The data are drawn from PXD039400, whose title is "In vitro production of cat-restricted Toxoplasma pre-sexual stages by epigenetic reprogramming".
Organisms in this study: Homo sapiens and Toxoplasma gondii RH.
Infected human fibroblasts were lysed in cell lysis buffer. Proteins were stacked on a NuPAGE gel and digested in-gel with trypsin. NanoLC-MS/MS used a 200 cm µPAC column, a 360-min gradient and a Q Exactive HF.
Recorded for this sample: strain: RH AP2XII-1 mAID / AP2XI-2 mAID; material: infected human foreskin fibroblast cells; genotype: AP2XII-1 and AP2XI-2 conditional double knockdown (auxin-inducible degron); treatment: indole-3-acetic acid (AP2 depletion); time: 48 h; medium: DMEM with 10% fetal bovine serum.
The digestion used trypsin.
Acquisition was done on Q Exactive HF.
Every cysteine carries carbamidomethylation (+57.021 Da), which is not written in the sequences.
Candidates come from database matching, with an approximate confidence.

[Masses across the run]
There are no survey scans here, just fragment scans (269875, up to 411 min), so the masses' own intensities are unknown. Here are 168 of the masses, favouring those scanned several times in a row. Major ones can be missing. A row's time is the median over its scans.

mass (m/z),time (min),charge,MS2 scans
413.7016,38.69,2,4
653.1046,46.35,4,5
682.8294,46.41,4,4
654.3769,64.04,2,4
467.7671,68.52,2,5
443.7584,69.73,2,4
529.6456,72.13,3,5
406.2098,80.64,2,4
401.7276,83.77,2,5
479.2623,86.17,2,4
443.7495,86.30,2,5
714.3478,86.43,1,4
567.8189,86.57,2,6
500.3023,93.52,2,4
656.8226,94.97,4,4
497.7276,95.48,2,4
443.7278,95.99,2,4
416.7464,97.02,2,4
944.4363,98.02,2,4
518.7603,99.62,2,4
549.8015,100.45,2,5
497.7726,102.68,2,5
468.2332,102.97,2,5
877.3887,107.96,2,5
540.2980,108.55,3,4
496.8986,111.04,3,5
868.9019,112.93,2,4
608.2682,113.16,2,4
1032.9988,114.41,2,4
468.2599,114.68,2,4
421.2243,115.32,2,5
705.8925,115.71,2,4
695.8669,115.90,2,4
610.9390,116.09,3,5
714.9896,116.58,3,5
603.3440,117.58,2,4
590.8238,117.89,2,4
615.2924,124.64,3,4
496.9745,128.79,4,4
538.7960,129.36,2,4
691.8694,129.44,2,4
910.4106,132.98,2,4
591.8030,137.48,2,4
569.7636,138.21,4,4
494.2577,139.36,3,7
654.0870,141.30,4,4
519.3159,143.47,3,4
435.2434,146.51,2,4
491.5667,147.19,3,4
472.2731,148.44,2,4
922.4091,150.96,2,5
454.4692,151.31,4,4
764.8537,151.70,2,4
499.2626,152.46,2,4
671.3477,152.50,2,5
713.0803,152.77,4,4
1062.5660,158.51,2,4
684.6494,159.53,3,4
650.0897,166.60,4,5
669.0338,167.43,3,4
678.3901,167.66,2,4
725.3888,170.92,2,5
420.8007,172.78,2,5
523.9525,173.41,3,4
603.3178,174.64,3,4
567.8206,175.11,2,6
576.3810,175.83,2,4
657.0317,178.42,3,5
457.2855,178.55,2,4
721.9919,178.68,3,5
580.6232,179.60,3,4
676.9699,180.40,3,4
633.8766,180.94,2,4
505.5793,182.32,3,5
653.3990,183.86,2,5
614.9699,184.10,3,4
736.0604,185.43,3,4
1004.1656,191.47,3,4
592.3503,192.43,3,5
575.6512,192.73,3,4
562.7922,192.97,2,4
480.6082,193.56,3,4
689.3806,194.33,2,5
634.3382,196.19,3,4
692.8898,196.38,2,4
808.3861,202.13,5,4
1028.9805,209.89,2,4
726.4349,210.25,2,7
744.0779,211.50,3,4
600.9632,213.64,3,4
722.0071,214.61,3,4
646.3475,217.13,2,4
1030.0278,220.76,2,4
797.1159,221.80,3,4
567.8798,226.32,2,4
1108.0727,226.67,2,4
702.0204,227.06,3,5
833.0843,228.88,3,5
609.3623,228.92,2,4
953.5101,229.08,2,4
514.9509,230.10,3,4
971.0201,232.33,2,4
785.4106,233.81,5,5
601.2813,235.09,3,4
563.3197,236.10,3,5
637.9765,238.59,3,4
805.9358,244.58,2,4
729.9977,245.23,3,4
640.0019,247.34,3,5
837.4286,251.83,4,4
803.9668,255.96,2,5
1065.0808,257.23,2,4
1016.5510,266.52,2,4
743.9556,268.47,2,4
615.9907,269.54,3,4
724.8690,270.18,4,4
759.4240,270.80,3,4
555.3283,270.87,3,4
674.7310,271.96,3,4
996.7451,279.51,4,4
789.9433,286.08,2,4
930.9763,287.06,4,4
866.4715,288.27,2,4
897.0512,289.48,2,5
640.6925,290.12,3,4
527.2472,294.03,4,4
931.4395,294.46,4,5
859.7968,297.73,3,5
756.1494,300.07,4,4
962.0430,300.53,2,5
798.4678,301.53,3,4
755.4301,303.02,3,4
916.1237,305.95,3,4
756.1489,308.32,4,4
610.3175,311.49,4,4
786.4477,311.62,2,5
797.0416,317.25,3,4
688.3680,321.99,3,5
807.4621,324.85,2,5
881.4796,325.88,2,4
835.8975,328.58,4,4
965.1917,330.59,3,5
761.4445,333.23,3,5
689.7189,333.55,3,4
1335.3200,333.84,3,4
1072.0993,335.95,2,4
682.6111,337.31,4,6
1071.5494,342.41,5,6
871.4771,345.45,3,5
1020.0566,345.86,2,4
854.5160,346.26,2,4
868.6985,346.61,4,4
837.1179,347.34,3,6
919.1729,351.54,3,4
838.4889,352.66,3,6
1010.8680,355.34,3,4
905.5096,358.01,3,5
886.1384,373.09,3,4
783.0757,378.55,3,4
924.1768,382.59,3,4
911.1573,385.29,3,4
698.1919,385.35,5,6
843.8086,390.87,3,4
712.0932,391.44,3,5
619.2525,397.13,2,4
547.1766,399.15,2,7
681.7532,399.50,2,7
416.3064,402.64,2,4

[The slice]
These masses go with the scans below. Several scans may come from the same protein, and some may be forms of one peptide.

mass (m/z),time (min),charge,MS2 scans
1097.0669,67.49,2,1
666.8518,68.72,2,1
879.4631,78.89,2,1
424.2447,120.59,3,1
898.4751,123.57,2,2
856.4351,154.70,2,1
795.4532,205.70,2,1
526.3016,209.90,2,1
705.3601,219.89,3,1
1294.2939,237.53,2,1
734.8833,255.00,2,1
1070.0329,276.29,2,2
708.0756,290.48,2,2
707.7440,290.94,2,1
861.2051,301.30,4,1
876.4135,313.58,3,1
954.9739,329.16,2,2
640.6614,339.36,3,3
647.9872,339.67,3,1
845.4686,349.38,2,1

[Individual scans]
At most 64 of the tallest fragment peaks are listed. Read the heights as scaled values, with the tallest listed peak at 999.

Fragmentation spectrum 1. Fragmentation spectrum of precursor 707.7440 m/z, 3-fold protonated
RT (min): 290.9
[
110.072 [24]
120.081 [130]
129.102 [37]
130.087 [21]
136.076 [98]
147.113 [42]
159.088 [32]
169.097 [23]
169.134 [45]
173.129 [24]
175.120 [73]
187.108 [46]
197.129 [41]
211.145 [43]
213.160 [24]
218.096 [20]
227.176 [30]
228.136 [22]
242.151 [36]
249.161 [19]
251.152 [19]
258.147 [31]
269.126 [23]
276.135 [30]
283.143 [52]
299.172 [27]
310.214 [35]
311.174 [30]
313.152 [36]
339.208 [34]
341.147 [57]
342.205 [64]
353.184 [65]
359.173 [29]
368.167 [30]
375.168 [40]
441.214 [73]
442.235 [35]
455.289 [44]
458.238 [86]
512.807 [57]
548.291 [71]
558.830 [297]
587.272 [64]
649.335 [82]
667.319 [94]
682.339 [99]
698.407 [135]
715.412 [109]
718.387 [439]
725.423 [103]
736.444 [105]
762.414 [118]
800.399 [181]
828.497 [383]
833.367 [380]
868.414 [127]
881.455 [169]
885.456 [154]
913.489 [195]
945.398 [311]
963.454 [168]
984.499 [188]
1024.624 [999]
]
Top hit: LVELGCQLALPVIQQLAQK
Certainty: 99%
Not ruled out: n/a
Annotation: 147.11 -> y1, 715.41 -> y6, 828.50 -> y7, 1024.62 -> y9, 512.81 -> y9²⁺, 213.16 -> b2, 342.21 -> b3, 455.29 -> b4, 800.40 -> b7, 913.49 -> b8, 129.10 -> y1-H2O, 130.09 -> y1-NH3, 258.15 -> y2-NH3, 310.21 -> int. LPV

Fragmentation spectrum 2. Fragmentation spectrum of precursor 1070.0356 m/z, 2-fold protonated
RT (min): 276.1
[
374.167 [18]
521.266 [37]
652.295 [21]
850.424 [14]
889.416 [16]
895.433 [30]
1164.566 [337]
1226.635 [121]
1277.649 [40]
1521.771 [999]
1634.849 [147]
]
Top hit: SSQAMLPFLPAFAAADSASTR
Certainty: 90%
Not ruled out: n/a
Annotation: 521.27 -> y5, 1164.57 -> y12, 1277.65 -> y13, 1521.77 -> y15, 1634.85 -> y16, 374.17 -> b4

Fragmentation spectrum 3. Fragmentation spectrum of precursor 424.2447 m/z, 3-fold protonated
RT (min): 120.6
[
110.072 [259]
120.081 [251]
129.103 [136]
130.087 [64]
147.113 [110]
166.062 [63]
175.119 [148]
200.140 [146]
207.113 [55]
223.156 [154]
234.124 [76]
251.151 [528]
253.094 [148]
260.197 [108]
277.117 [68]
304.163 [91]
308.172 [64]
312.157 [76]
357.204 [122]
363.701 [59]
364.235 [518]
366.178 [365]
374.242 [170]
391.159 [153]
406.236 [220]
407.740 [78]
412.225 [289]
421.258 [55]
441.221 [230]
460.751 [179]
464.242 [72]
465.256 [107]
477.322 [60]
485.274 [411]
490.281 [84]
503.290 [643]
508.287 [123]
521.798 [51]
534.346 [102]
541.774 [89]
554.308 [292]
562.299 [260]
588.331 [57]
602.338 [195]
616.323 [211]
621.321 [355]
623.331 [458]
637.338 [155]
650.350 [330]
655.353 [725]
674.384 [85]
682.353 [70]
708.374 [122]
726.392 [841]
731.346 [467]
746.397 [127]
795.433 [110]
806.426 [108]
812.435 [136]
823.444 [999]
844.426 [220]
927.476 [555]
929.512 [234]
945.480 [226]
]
Top hit: IHILGSFENIK
Certainty: 99%
Not ruled out: n/a
Annotation: 147.11 -> y1, 260.20 -> y2, 374.24 -> y3, 503.29 -> y4, 650.35 -> y5, 251.15 -> b2, 364.24 -> b3, 477.32 -> b4, 534.35 -> b5, 129.10 -> y1-H2O, 130.09 -> y1-NH3, 485.27 -> y4-H2O, 223.16 -> a2, 421.26 -> int. HILG, 110.07 -> imm. H, 120.08 -> imm. F
Apparently also in the isolation window: DHIHLDLTHLPPATLHER (5+), giving 175.12 -> y1, 253.09 -> b2, 304.16 -> y2, 366.18 -> b3, 441.22 -> y3, 554.31 -> y4, 616.32 -> b5, 655.35 -> y5, 726.39 -> y6, 731.35 -> b6, 823.44 -> y7, 945.48 -> b8

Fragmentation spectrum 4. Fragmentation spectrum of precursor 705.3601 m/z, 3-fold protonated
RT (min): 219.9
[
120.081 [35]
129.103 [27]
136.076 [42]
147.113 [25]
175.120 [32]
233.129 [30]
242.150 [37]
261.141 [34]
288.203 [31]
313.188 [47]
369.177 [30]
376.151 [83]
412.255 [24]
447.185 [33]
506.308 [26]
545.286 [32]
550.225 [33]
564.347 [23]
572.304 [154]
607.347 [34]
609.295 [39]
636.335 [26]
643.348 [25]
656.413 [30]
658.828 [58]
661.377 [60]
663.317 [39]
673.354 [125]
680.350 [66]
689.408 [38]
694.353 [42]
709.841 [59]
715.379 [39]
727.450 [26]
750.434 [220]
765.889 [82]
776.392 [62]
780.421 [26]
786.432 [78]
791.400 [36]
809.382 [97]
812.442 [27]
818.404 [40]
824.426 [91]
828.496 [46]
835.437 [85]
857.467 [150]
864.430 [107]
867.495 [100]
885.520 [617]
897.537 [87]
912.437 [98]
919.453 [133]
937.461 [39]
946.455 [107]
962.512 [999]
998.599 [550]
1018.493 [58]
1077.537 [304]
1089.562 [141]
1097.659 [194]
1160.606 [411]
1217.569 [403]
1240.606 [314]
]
Top hit: VAQEGVLTVGDVHEAMSMLK
Certainty: 90%
Not ruled out: n/a
Annotation: 147.11 -> y1, 680.35 -> y6, 946.46 -> y8, 1217.57 -> y11, 609.30 -> y11²⁺, 658.83 -> y12²⁺, 765.89 -> y14²⁺, 129.10 -> y1-H2O, 663.32 -> y6-NH3, 780.42 -> b8-H2O
Apparently also in the isolation window: GALAVLGTASLLAPR (2+), giving 175.12 -> y1, 242.15 -> b3, 313.19 -> b4, 412.26 -> b5, 656.41 -> y6, 727.45 -> y7, 828.50 -> y8, 885.52 -> y9, 998.60 -> y10

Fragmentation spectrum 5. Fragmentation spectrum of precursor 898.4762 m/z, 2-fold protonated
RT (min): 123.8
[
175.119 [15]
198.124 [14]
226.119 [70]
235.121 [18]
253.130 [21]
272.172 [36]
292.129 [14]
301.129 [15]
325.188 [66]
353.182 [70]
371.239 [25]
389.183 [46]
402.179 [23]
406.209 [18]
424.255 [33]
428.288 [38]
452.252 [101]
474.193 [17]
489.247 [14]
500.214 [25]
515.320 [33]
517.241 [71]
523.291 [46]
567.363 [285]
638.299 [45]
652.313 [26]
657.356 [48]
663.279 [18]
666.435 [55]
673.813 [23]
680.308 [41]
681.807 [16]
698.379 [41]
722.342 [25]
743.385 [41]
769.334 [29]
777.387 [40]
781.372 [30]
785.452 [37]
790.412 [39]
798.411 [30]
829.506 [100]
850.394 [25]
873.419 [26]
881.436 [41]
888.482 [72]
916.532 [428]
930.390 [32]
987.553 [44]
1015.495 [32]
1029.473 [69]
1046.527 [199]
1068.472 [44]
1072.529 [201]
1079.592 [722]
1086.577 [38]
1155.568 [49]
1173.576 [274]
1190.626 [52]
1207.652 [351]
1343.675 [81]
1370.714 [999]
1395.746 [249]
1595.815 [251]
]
Top hit: TVPQYQYSYVPVVPR
Certainty: 99%
Not ruled out: n/a
Annotation: 175.12 -> y1, 272.17 -> y2, 371.24 -> y3, 567.36 -> y5, 666.44 -> y6, 829.51 -> y7, 916.53 -> y8, 1079.59 -> y9, 1207.65 -> y10, 1370.71 -> y11, 1595.82 -> y13, 798.41 -> y13²⁺, 1190.63 -> y10-NH3, 198.12 -> int. PQ-CO, 226.12 -> int. PQ, 292.13 -> int. QY, 325.19 -> int. VPQ, 389.18 -> int. PQY, 517.24 -> int. PQYQ, 680.31 -> int. PQYQY

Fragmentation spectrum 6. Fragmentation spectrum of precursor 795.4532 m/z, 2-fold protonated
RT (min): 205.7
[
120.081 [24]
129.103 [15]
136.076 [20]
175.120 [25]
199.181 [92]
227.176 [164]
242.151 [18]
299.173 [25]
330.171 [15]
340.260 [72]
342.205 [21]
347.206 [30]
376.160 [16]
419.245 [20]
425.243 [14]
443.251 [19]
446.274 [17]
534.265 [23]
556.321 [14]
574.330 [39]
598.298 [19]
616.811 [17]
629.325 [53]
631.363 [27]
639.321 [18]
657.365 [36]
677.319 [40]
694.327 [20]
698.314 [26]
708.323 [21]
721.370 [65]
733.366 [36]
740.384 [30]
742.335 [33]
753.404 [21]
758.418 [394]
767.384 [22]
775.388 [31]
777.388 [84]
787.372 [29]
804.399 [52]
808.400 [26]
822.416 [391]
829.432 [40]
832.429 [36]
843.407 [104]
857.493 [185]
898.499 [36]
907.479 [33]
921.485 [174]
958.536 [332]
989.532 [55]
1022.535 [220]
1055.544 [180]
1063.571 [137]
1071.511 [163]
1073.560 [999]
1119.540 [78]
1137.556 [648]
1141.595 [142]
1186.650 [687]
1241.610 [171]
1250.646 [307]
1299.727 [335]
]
Top hit: LLLLDTVTM[Oxidation]QVTAR
Certainty: 99%
Not ruled out: n/a
Annotation: 175.12 -> y1, 347.21 -> y3, 446.27 -> y4, 574.33 -> y5, 721.37 -> y6, 822.42 -> y7, 921.49 -> y8, 1022.54 -> y9, 1137.56 -> y10, 1250.65 -> y11, 227.18 -> b2, 340.26 -> b3, 556.32 -> y5-H2O, 758.42 -> y7-CH4SO, 804.40 -> y7-H2O, 958.54 -> y9-CH4SO, 1073.56 -> y10-CH4SO, 1119.54 -> y10-H2O, 1186.65 -> y11-CH4SO, 1299.73 -> y12-CH4SO, 199.18 -> a2, 342.21 -> int. LLD, 443.25 -> int. LLDT

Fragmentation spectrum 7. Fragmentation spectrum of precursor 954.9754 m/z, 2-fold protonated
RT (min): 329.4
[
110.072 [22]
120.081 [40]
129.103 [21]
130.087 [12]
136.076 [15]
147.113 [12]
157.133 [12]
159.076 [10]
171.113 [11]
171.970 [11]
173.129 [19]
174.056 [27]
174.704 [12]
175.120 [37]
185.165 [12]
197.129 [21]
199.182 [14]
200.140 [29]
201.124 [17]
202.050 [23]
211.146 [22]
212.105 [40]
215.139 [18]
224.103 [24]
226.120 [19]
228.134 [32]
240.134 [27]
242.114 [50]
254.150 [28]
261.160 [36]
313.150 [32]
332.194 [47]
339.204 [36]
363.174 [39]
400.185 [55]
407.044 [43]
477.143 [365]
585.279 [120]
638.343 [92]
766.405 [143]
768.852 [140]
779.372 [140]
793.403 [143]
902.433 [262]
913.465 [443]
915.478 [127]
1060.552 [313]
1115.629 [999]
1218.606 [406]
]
Top hit: ATSASSSVSAFFSSLFGQK
Certainty: 90%
Not ruled out: n/a
Annotation: 147.11 -> y1, 332.19 -> y3, 766.41 -> y7, 913.47 -> y8, 1060.55 -> y9, 1218.61 -> y11, 129.10 -> y1-H2O, 130.09 -> y1-NH3, 242.11 -> b3-H2O, 313.15 -> b4-H2O, 400.19 -> b5-H2O, 120.08 -> imm. F

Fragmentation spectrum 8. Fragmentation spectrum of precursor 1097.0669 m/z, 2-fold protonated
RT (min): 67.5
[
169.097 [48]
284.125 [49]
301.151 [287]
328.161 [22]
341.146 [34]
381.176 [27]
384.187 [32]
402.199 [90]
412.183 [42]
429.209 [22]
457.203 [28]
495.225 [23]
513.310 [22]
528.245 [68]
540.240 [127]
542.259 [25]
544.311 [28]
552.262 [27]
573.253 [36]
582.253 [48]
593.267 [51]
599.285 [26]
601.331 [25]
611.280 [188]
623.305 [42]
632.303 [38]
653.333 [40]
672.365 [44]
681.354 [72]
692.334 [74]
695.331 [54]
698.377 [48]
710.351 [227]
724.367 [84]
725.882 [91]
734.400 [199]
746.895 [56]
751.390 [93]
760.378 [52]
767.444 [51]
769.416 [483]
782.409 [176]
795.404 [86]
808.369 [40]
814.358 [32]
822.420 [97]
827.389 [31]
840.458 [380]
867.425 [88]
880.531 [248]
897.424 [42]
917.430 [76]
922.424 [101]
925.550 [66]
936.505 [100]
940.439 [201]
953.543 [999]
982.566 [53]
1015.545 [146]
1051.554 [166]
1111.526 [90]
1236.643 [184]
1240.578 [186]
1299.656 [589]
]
Top hit: LKAEANAAALPADGAQAVETPAN
Certainty: 90%
Not ruled out: n/a
Annotation: 301.15 -> y3, 402.20 -> y4, 1240.58 -> y13, 513.31 -> b5, 698.38 -> b7, 769.42 -> b8, 840.46 -> b9, 953.54 -> b10, 1236.64 -> b13, 746.90 -> b16²⁺, 782.41 -> b17²⁺, 284.13 -> y3-NH3, 384.19 -> y4-H2O, 940.44 -> y10-NH3, 681.35 -> b7-NH3, 936.51 -> b10-NH3, 925.55 -> a10, 169.10 -> int. PA, 328.16 -> int. ANAA, 341.15 -> int. PADG, 412.18 -> int. PADGA, 540.24 -> int. PADGAQ

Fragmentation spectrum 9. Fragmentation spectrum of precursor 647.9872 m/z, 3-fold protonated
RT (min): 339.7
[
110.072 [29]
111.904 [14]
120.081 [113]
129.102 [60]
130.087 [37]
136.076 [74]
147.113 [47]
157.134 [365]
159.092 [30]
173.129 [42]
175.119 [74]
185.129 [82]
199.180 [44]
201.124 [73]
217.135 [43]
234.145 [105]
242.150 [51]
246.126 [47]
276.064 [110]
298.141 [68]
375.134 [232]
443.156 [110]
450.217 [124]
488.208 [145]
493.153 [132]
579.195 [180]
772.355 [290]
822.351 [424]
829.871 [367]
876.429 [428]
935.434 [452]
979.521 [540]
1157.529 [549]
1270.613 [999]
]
Top hit: no confident match

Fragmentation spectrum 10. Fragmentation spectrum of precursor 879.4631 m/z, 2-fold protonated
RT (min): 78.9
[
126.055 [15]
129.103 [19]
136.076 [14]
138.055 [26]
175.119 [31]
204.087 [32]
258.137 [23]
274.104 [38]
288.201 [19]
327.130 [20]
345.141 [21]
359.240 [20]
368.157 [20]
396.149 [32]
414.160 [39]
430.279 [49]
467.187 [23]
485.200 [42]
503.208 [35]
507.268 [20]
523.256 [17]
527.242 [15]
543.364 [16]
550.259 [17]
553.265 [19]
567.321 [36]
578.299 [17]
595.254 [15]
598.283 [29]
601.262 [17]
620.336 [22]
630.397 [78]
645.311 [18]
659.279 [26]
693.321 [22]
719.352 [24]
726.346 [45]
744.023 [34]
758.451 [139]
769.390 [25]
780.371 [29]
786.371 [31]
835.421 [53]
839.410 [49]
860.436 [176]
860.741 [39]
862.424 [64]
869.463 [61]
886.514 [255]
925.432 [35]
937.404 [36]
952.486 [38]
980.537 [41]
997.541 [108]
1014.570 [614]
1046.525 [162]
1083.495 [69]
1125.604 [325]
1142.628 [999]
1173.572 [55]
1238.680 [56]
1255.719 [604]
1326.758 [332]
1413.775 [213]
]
Top hit: SADASALQQQQSLAALR
Certainty: 99%
Not ruled out: n/a
Annotation: 175.12 -> y1, 288.20 -> y2, 359.24 -> y3, 430.28 -> y4, 543.36 -> y5, 630.40 -> y6, 758.45 -> y7, 886.51 -> y8, 1014.57 -> y9, 1142.63 -> y10, 1255.72 -> y11, 1326.76 -> y12, 1413.78 -> y13, 274.10 -> b3, 345.14 -> b4, 503.21 -> b6, 997.54 -> y9-NH3, 1125.60 -> y10-NH3, 1238.68 -> y11-NH3, 327.13 -> b4-H2O, 414.16 -> b5-H2O, 485.20 -> b6-H2O, 598.28 -> b7-H2O, 726.35 -> b8-H2O

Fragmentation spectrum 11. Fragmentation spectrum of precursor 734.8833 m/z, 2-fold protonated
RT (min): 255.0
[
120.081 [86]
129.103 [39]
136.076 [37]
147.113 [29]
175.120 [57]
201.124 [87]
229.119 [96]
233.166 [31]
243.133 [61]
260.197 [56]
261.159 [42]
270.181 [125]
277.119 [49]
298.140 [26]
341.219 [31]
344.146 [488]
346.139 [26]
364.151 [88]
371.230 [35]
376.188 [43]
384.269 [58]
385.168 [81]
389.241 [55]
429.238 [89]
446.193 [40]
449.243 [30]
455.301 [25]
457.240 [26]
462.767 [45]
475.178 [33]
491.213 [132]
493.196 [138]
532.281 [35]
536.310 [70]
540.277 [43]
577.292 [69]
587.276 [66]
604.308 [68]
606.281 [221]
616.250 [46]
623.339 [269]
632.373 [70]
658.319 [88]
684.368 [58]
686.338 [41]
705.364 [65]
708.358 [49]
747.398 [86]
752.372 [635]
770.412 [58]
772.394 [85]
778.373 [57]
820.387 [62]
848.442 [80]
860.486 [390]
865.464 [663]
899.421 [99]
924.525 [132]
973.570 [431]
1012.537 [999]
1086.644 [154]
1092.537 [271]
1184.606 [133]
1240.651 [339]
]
Top hit: LDDLFIESFEIK
Certainty: 99%
Not ruled out: n/a
Annotation: 147.11 -> y1, 260.20 -> y2, 389.24 -> y3, 536.31 -> y4, 623.34 -> y5, 865.46 -> y7, 1012.54 -> y8, 1240.65 -> y10, 229.12 -> b2, 344.15 -> b3, 129.10 -> y1-H2O, 371.23 -> y3-H2O, 848.44 -> y7-NH3, 201.12 -> a2, 233.17 -> int. LF-CO, 243.13 -> int. IE, 261.16 -> int. LF, 277.12 -> int. FE, 346.14 -> int. ESF-H2O, 364.15 -> int. ESF, 376.19 -> int. DLF, 491.21 -> int. DDLF, 493.20 -> int. ESFE, 120.08 -> imm. F

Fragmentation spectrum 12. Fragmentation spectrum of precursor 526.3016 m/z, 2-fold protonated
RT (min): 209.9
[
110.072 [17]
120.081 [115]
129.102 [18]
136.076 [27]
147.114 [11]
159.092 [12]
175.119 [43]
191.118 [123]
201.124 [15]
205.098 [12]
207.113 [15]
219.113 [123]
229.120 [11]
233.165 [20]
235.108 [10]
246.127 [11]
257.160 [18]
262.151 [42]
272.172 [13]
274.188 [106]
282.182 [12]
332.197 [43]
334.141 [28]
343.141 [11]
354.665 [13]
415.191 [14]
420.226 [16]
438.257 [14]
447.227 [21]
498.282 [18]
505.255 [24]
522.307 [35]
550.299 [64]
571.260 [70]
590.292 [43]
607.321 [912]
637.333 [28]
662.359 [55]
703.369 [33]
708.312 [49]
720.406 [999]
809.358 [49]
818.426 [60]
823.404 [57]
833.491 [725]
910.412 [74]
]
Top hit: AFLLGFEVR
Certainty: 99%
Not ruled out: n/a
Annotation: 175.12 -> y1, 274.19 -> y2, 550.30 -> y4, 607.32 -> y5, 720.41 -> y6, 833.49 -> y7, 219.11 -> b2, 332.20 -> b3, 257.16 -> y2-NH3, 590.29 -> y5-NH3, 191.12 -> a2, 201.12 -> int. EV-CO, 205.10 -> int. GF, 229.12 -> int. EV, 334.14 -> int. GFE, 447.23 -> int. LGFE, 120.08 -> imm. F

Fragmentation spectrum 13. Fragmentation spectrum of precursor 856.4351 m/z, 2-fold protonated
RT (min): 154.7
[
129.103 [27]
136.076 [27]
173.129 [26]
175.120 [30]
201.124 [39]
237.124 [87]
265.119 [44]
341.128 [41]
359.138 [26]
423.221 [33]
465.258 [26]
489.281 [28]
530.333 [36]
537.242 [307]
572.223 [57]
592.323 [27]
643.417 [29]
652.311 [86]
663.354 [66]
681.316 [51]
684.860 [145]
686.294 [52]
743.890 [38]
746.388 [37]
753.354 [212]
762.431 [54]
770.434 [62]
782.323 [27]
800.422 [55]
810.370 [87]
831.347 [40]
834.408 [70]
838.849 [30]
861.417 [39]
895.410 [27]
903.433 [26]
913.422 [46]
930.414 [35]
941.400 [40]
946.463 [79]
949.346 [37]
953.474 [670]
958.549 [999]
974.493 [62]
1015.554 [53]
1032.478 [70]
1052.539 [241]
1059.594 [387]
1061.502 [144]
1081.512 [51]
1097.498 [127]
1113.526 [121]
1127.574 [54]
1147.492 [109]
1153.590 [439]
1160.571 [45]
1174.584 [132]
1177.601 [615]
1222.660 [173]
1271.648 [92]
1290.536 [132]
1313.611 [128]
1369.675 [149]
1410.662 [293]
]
Top hit: SLSDSYTPVVAAAFQR
Certainty: 99%
Not ruled out: n/a
Annotation: 175.12 -> y1, 592.32 -> y5, 663.35 -> y6, 762.43 -> y7, 958.55 -> y9, 1059.59 -> y10, 1222.66 -> y11, 201.12 -> b2, 173.13 -> a2, 136.08 -> imm. Y

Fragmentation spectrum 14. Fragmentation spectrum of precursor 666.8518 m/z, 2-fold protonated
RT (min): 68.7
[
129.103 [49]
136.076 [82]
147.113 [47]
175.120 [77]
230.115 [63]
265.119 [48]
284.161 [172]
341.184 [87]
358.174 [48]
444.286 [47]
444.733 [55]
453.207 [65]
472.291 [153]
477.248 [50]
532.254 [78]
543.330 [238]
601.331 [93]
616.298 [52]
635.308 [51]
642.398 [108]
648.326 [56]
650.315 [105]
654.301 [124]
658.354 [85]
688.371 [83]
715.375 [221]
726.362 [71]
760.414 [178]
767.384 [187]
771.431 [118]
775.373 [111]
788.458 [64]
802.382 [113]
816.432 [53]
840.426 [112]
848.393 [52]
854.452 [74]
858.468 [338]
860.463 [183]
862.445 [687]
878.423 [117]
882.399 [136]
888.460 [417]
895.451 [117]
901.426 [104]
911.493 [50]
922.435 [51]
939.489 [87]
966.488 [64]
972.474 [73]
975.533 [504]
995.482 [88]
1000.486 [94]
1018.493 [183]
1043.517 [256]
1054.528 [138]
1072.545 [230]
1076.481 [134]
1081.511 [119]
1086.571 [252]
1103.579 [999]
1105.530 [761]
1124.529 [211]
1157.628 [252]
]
Top hit: TQQLFNEPTVR
Certainty: 99%
Not ruled out: n/a
Annotation: 175.12 -> y1, 472.29 -> y4, 601.33 -> y5, 715.38 -> y6, 862.45 -> y7, 975.53 -> y8, 1103.58 -> y9, 230.12 -> b2, 358.17 -> b3, 1086.57 -> y9-NH3

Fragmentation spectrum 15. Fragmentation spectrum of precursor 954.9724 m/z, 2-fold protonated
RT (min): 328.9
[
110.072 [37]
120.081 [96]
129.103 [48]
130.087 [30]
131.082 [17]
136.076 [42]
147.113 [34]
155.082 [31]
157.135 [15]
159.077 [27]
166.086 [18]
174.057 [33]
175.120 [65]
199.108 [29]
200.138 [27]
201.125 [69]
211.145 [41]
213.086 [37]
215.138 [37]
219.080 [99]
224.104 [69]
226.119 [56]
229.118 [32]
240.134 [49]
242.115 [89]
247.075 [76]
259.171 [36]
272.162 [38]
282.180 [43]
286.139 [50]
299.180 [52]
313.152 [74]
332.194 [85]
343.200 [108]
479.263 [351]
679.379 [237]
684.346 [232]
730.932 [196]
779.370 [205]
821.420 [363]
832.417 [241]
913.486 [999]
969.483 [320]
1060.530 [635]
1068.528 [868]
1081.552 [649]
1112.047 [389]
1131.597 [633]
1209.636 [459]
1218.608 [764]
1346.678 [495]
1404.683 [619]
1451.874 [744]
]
Same precursor as scan 7. Shared peaks include that scan's y1, y3, y8, y9 and y11.
Top hit: ATSASSSVSAFFSSLFGQK
Certainty: 90%
Not ruled out: n/a
Annotation: 147.11 -> y1, 332.19 -> y3, 479.26 -> y4, 679.38 -> y6, 913.49 -> y8, 1060.53 -> y9, 1131.60 -> y10, 1218.61 -> y11, 129.10 -> y1-H2O, 130.09 -> y1-NH3, 155.08 -> b2-H2O, 242.12 -> b3-H2O, 313.15 -> b4-H2O, 120.08 -> imm. F

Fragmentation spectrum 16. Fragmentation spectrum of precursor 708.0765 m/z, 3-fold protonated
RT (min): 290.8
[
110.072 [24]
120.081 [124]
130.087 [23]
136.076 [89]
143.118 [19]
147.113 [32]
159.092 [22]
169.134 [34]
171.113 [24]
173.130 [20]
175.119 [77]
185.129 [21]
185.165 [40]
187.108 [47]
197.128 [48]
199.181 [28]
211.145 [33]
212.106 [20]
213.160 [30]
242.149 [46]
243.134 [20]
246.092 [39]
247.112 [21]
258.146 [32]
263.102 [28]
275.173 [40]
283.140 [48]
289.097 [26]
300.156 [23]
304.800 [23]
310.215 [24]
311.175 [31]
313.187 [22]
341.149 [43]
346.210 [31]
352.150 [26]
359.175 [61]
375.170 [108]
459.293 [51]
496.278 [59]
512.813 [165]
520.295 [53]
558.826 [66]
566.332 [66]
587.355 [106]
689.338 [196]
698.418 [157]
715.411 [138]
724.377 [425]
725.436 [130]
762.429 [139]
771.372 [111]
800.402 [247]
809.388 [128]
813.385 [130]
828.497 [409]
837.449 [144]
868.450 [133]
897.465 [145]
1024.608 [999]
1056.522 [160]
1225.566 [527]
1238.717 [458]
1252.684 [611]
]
Top hit: LVELGCQLALPVIQQLAQK selected as M+1
Certainty: 99%
Not ruled out: n/a
Annotation: 147.11 -> y1, 275.17 -> y2, 346.21 -> y3, 459.29 -> y4, 587.36 -> y5, 715.41 -> y6, 828.50 -> y7, 1024.61 -> y9, 512.81 -> y9²⁺, 725.44 -> y13²⁺, 213.16 -> b2, 800.40 -> b7, 130.09 -> y1-NH3, 258.15 -> y2-NH3, 185.17 -> a2, 300.16 -> int. ELG, 310.22 -> int. LPV, 313.19 -> int. QLA, 566.33 -> int. PVIQQ

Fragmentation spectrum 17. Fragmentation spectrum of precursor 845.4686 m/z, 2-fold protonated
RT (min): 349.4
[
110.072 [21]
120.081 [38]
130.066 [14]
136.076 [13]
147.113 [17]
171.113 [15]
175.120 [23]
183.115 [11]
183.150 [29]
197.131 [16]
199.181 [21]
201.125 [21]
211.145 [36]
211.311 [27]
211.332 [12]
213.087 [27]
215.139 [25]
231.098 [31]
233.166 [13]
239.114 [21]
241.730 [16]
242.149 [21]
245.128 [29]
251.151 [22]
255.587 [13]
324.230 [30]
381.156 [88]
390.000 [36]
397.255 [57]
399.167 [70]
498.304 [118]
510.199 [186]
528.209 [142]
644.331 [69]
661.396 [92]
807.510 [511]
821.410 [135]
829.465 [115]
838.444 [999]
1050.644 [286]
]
Top hit: [Gln->pyro-Glu]-QWTEILEPLVTHLK
Certainty: 90%
Not ruled out: n/a
Annotation: 147.11 -> y1, 397.26 -> y3, 498.30 -> y4, 807.51 -> y7, 399.17 -> b3, 528.21 -> b4, 381.16 -> b3-H2O, 510.20 -> b4-H2O, 110.07 -> imm. H

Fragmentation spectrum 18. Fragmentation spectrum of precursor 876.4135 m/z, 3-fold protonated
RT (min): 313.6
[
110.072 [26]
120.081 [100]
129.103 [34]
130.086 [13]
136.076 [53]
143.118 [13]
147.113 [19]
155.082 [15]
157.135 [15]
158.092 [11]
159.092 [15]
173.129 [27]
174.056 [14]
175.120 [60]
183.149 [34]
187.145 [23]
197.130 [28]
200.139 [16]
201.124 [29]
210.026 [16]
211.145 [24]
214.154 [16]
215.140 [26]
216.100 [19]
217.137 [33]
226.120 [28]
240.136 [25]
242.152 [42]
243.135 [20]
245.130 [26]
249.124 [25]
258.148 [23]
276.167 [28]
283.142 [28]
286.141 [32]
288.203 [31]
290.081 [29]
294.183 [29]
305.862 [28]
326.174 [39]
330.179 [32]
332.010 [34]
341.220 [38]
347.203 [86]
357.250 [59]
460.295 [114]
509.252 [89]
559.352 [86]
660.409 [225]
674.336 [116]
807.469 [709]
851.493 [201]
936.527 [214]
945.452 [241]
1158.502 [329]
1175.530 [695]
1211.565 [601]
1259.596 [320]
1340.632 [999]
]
Top hit: ETGLSHLCEFIEDCEFTVLATR
Certainty: 90%
Not ruled out: n/a
Annotation: 175.12 -> y1, 276.17 -> y2, 347.20 -> y3, 460.30 -> y4, 559.35 -> y5, 660.41 -> y6, 807.47 -> y7, 936.53 -> y8, 1211.57 -> y10, 1340.63 -> y11, 158.09 -> y1-NH3, 330.18 -> y3-NH3, 173.13 -> int. LS-CO, 201.12 -> int. LS, 215.14 -> int. IE-CO, 240.14 -> int. GLS-H2O, 243.14 -> int. IE, 249.12 -> int. FT, 258.15 -> int. GLS, 290.08 -> int. CE, 110.07 -> imm. H, 120.08 -> imm. F

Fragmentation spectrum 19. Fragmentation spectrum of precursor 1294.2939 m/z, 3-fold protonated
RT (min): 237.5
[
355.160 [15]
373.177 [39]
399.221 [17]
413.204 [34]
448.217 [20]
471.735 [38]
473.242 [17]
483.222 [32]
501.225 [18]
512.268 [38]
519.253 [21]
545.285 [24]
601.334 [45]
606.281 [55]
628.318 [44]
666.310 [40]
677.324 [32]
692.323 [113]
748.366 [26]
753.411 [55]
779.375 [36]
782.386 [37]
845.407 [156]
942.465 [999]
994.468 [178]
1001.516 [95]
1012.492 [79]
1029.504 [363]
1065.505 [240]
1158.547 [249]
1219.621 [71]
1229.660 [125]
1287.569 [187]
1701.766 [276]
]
Top hit: GDSVAAPSLDVLQPAADDLTLGAGVEEEESPPAASAASDR selected as M+2
Certainty: 90%
Not ruled out: n/a
Annotation: 448.22 -> y4, 519.25 -> y5, 606.28 -> y6, 677.32 -> y7, 748.37 -> y8, 845.41 -> y9, 942.47 -> y10, 471.74 -> y10²⁺, 1029.50 -> y11, 1158.55 -> y12, 1287.57 -> y13, 1701.77 -> y17, 501.23 -> b6, 1012.49 -> b11, 483.22 -> b6-H2O, 994.47 -> b11-H2O, 355.16 -> int. PAAD, 413.20 -> int. PSLD

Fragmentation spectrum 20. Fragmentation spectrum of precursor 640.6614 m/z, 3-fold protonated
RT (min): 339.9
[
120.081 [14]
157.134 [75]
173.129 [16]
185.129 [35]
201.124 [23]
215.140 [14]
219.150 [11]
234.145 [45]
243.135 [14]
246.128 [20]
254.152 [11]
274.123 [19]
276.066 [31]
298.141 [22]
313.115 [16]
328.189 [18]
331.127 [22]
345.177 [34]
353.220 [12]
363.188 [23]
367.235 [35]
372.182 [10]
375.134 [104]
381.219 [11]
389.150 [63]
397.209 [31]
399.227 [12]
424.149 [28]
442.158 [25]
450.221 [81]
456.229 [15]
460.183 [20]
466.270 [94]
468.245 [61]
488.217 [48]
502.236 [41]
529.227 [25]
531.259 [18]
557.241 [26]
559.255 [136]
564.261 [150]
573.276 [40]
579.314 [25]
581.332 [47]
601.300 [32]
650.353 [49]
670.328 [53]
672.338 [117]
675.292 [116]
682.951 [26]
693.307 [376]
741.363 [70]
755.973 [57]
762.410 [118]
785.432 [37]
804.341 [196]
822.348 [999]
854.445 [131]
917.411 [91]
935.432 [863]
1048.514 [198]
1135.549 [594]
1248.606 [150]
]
Top hit: AIVDCIISIIEENSESK
Certainty: 99%
Not ruled out: n/a
Annotation: 234.15 -> y2, 363.19 -> y3, 450.22 -> y4, 564.26 -> y5, 693.31 -> y6, 822.35 -> y7, 935.43 -> y8, 1048.51 -> y9, 1135.55 -> y10, 185.13 -> b2, 399.23 -> b4, 559.26 -> b5, 672.34 -> b6, 785.43 -> b7, 345.18 -> y3-H2O, 274.12 -> y5-NH3²⁺, 675.29 -> y6-H2O, 804.34 -> y7-H2O, 854.45 -> b8-H2O, 157.13 -> a2, 531.26 -> a5, 173.13 -> int. IS-CO, 201.12 -> int. IS, 215.14 -> int. IE-CO, 243.14 -> int. IE, 276.07 -> int. DC, 313.12 -> int. ENS-H2O, 328.19 -> int. IVD, 331.13 -> int. ENS, 375.13 -> int. VDC, 389.15 -> int. DCI, 488.22 -> int. IVDC, 502.24 -> int. DCII

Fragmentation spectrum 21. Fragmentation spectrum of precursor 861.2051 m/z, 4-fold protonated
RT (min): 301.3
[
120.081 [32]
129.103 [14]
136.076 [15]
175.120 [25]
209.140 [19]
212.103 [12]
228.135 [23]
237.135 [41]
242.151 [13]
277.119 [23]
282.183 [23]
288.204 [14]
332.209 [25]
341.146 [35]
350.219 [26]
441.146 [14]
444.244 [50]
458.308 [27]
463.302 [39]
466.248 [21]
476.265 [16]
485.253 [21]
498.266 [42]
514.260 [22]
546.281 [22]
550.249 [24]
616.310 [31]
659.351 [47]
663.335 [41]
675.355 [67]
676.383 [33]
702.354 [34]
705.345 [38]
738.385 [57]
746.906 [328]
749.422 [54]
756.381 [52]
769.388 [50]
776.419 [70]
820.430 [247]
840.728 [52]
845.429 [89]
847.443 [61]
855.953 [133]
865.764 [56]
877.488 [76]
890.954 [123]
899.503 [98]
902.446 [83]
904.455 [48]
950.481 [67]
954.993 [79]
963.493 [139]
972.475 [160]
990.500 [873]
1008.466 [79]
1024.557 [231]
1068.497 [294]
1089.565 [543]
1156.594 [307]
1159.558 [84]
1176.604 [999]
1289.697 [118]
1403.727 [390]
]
Top hit: HVILGTQQFKPNEFASQINLSVENAW[Dioxidation]GILR
Certainty: 90%
Not ruled out: n/a
Annotation: 175.12 -> y1, 288.20 -> y2, 458.31 -> y4, 676.38 -> y5, 990.50 -> y8, 1089.57 -> y9, 1176.60 -> y10, 1289.70 -> y11, 1403.73 -> y12, 702.35 -> y12²⁺, 237.14 -> b2, 350.22 -> b3, 463.30 -> b4, 749.42 -> b7, 877.49 -> b8, 1024.56 -> b9, 746.91 -> b13²⁺, 498.27 -> b13³⁺, 820.43 -> b14²⁺, 855.95 -> b15²⁺, 963.49 -> b17²⁺, 659.35 -> y5-NH3, 972.48 -> y8-H2O, 1159.56 -> y10-NH3, 332.21 -> b3-H2O, 738.39 -> b13-NH3²⁺, 847.44 -> b15-NH3²⁺, 890.95 -> b16-NH3²⁺, 954.99 -> b17-NH3²⁺, 209.14 -> a2, 212.10 -> int. PN, 228.14 -> int. IN, 242.15 -> int. QI, 277.12 -> int. EF, 341.15 -> int. PNE, 120.08 -> imm. F

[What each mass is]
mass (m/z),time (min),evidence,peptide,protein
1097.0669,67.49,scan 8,LKAEANAAALPADGAQAVETPAN,Uncharacterized protein (B6KRA8)
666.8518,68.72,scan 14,TQQLFNEPTVR,Uncharacterized protein (B6KRA8)
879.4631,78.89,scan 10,SADASALQQQQSLAALR,Transcription initiation factor TFIID complex subunit TAF6 (A0A0F7UNW2)
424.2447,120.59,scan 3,IHILGSFENIK,Pre-rRNA-processing protein PNO1 (B9Q2D7)
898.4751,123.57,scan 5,TVPQYQYSYVPVVPR,Uncharacterized protein (B6KRA8)
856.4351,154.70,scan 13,SLSDSYTPVVAAAFQR,Transcription initiation factor TFIID complex subunit TAF6 (A0A0F7UNW2)
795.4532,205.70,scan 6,LLLLDTVTM[Oxidation]QVTAR,COPG1
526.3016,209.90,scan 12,AFLLGFEVR,Pre-rRNA-processing protein PNO1 (B9Q2D7)
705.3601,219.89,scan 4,VAQEGVLTVGDVHEAMSMLK,Transcription initiation factor TFIID complex subunit TAF6 (A0A0F7UNW2)
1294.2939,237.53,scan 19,GDSVAAPSLDVLQPAADDLTLGAGVEEEESPPAASAASDR selected as M+2,Pre-rRNA-processing protein PNO1 (B9Q2D7)
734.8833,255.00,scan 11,LDDLFIESFEIK,Pre-rRNA-processing protein PNO1 (B9Q2D7)
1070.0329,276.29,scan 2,SSQAMLPFLPAFAAADSASTR,Uncharacterized protein (B6KRA8)
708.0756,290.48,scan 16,LVELGCQLALPVIQQLAQK selected as M+1,Uncharacterized protein (B6KRA8)
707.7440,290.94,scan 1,LVELGCQLALPVIQQLAQK,Uncharacterized protein (B6KRA8)
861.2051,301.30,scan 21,HVILGTQQFKPNEFASQINLSVENAW[Dioxidation]GILR,EIF3D
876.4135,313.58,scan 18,ETGLSHLCEFIEDCEFTVLATR,COPG1
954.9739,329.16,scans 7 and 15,ATSASSSVSAFFSSLFGQK,Uncharacterized protein (B6KRA8)
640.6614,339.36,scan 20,AIVDCIISIIEENSESK,COPG1
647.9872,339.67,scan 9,unlabelled,-
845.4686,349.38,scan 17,[Gln->pyro-Glu]-QWTEILEPLVTHLK,Pre-rRNA-processing protein PNO1 (B9Q2D7)

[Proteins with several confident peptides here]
- Scans 1, 2, 5, 7, 8, 14, 15 and 16: 6 peptides of Uncharacterized protein (BN1205_107540, B6KRA8, Toxoplasma gondii). These scans cover residues 101-111, 144-162, 218-238, 279-293, 334-352 and 447-469 of its 469 residues.
- Scans 3, 11, 12, 17 and 19: 5 peptides of Pre-rRNA-processing protein PNO1 (BN1205_087040, B9Q2D7, Toxoplasma gondii). These scans cover residues 38-77, 120-133, 182-190, 198-209 and 252-262 of its 295 residues.
- Scans 4, 10 and 13: 3 peptides of Transcription initiation factor TFIID complex subunit TAF6 (BN1205_050470, A0A0F7UNW2, Toxoplasma gondii). These scans cover residues 109-128, 636-652 and 716-731 of its 856 residues.
- Scans 6, 18 and 20: 3 peptides of Coatomer subunit gamma-1 (COPG1, Q9Y678, Homo sapiens). These scans cover residues 416-454 and 846-859 of its 874 residues.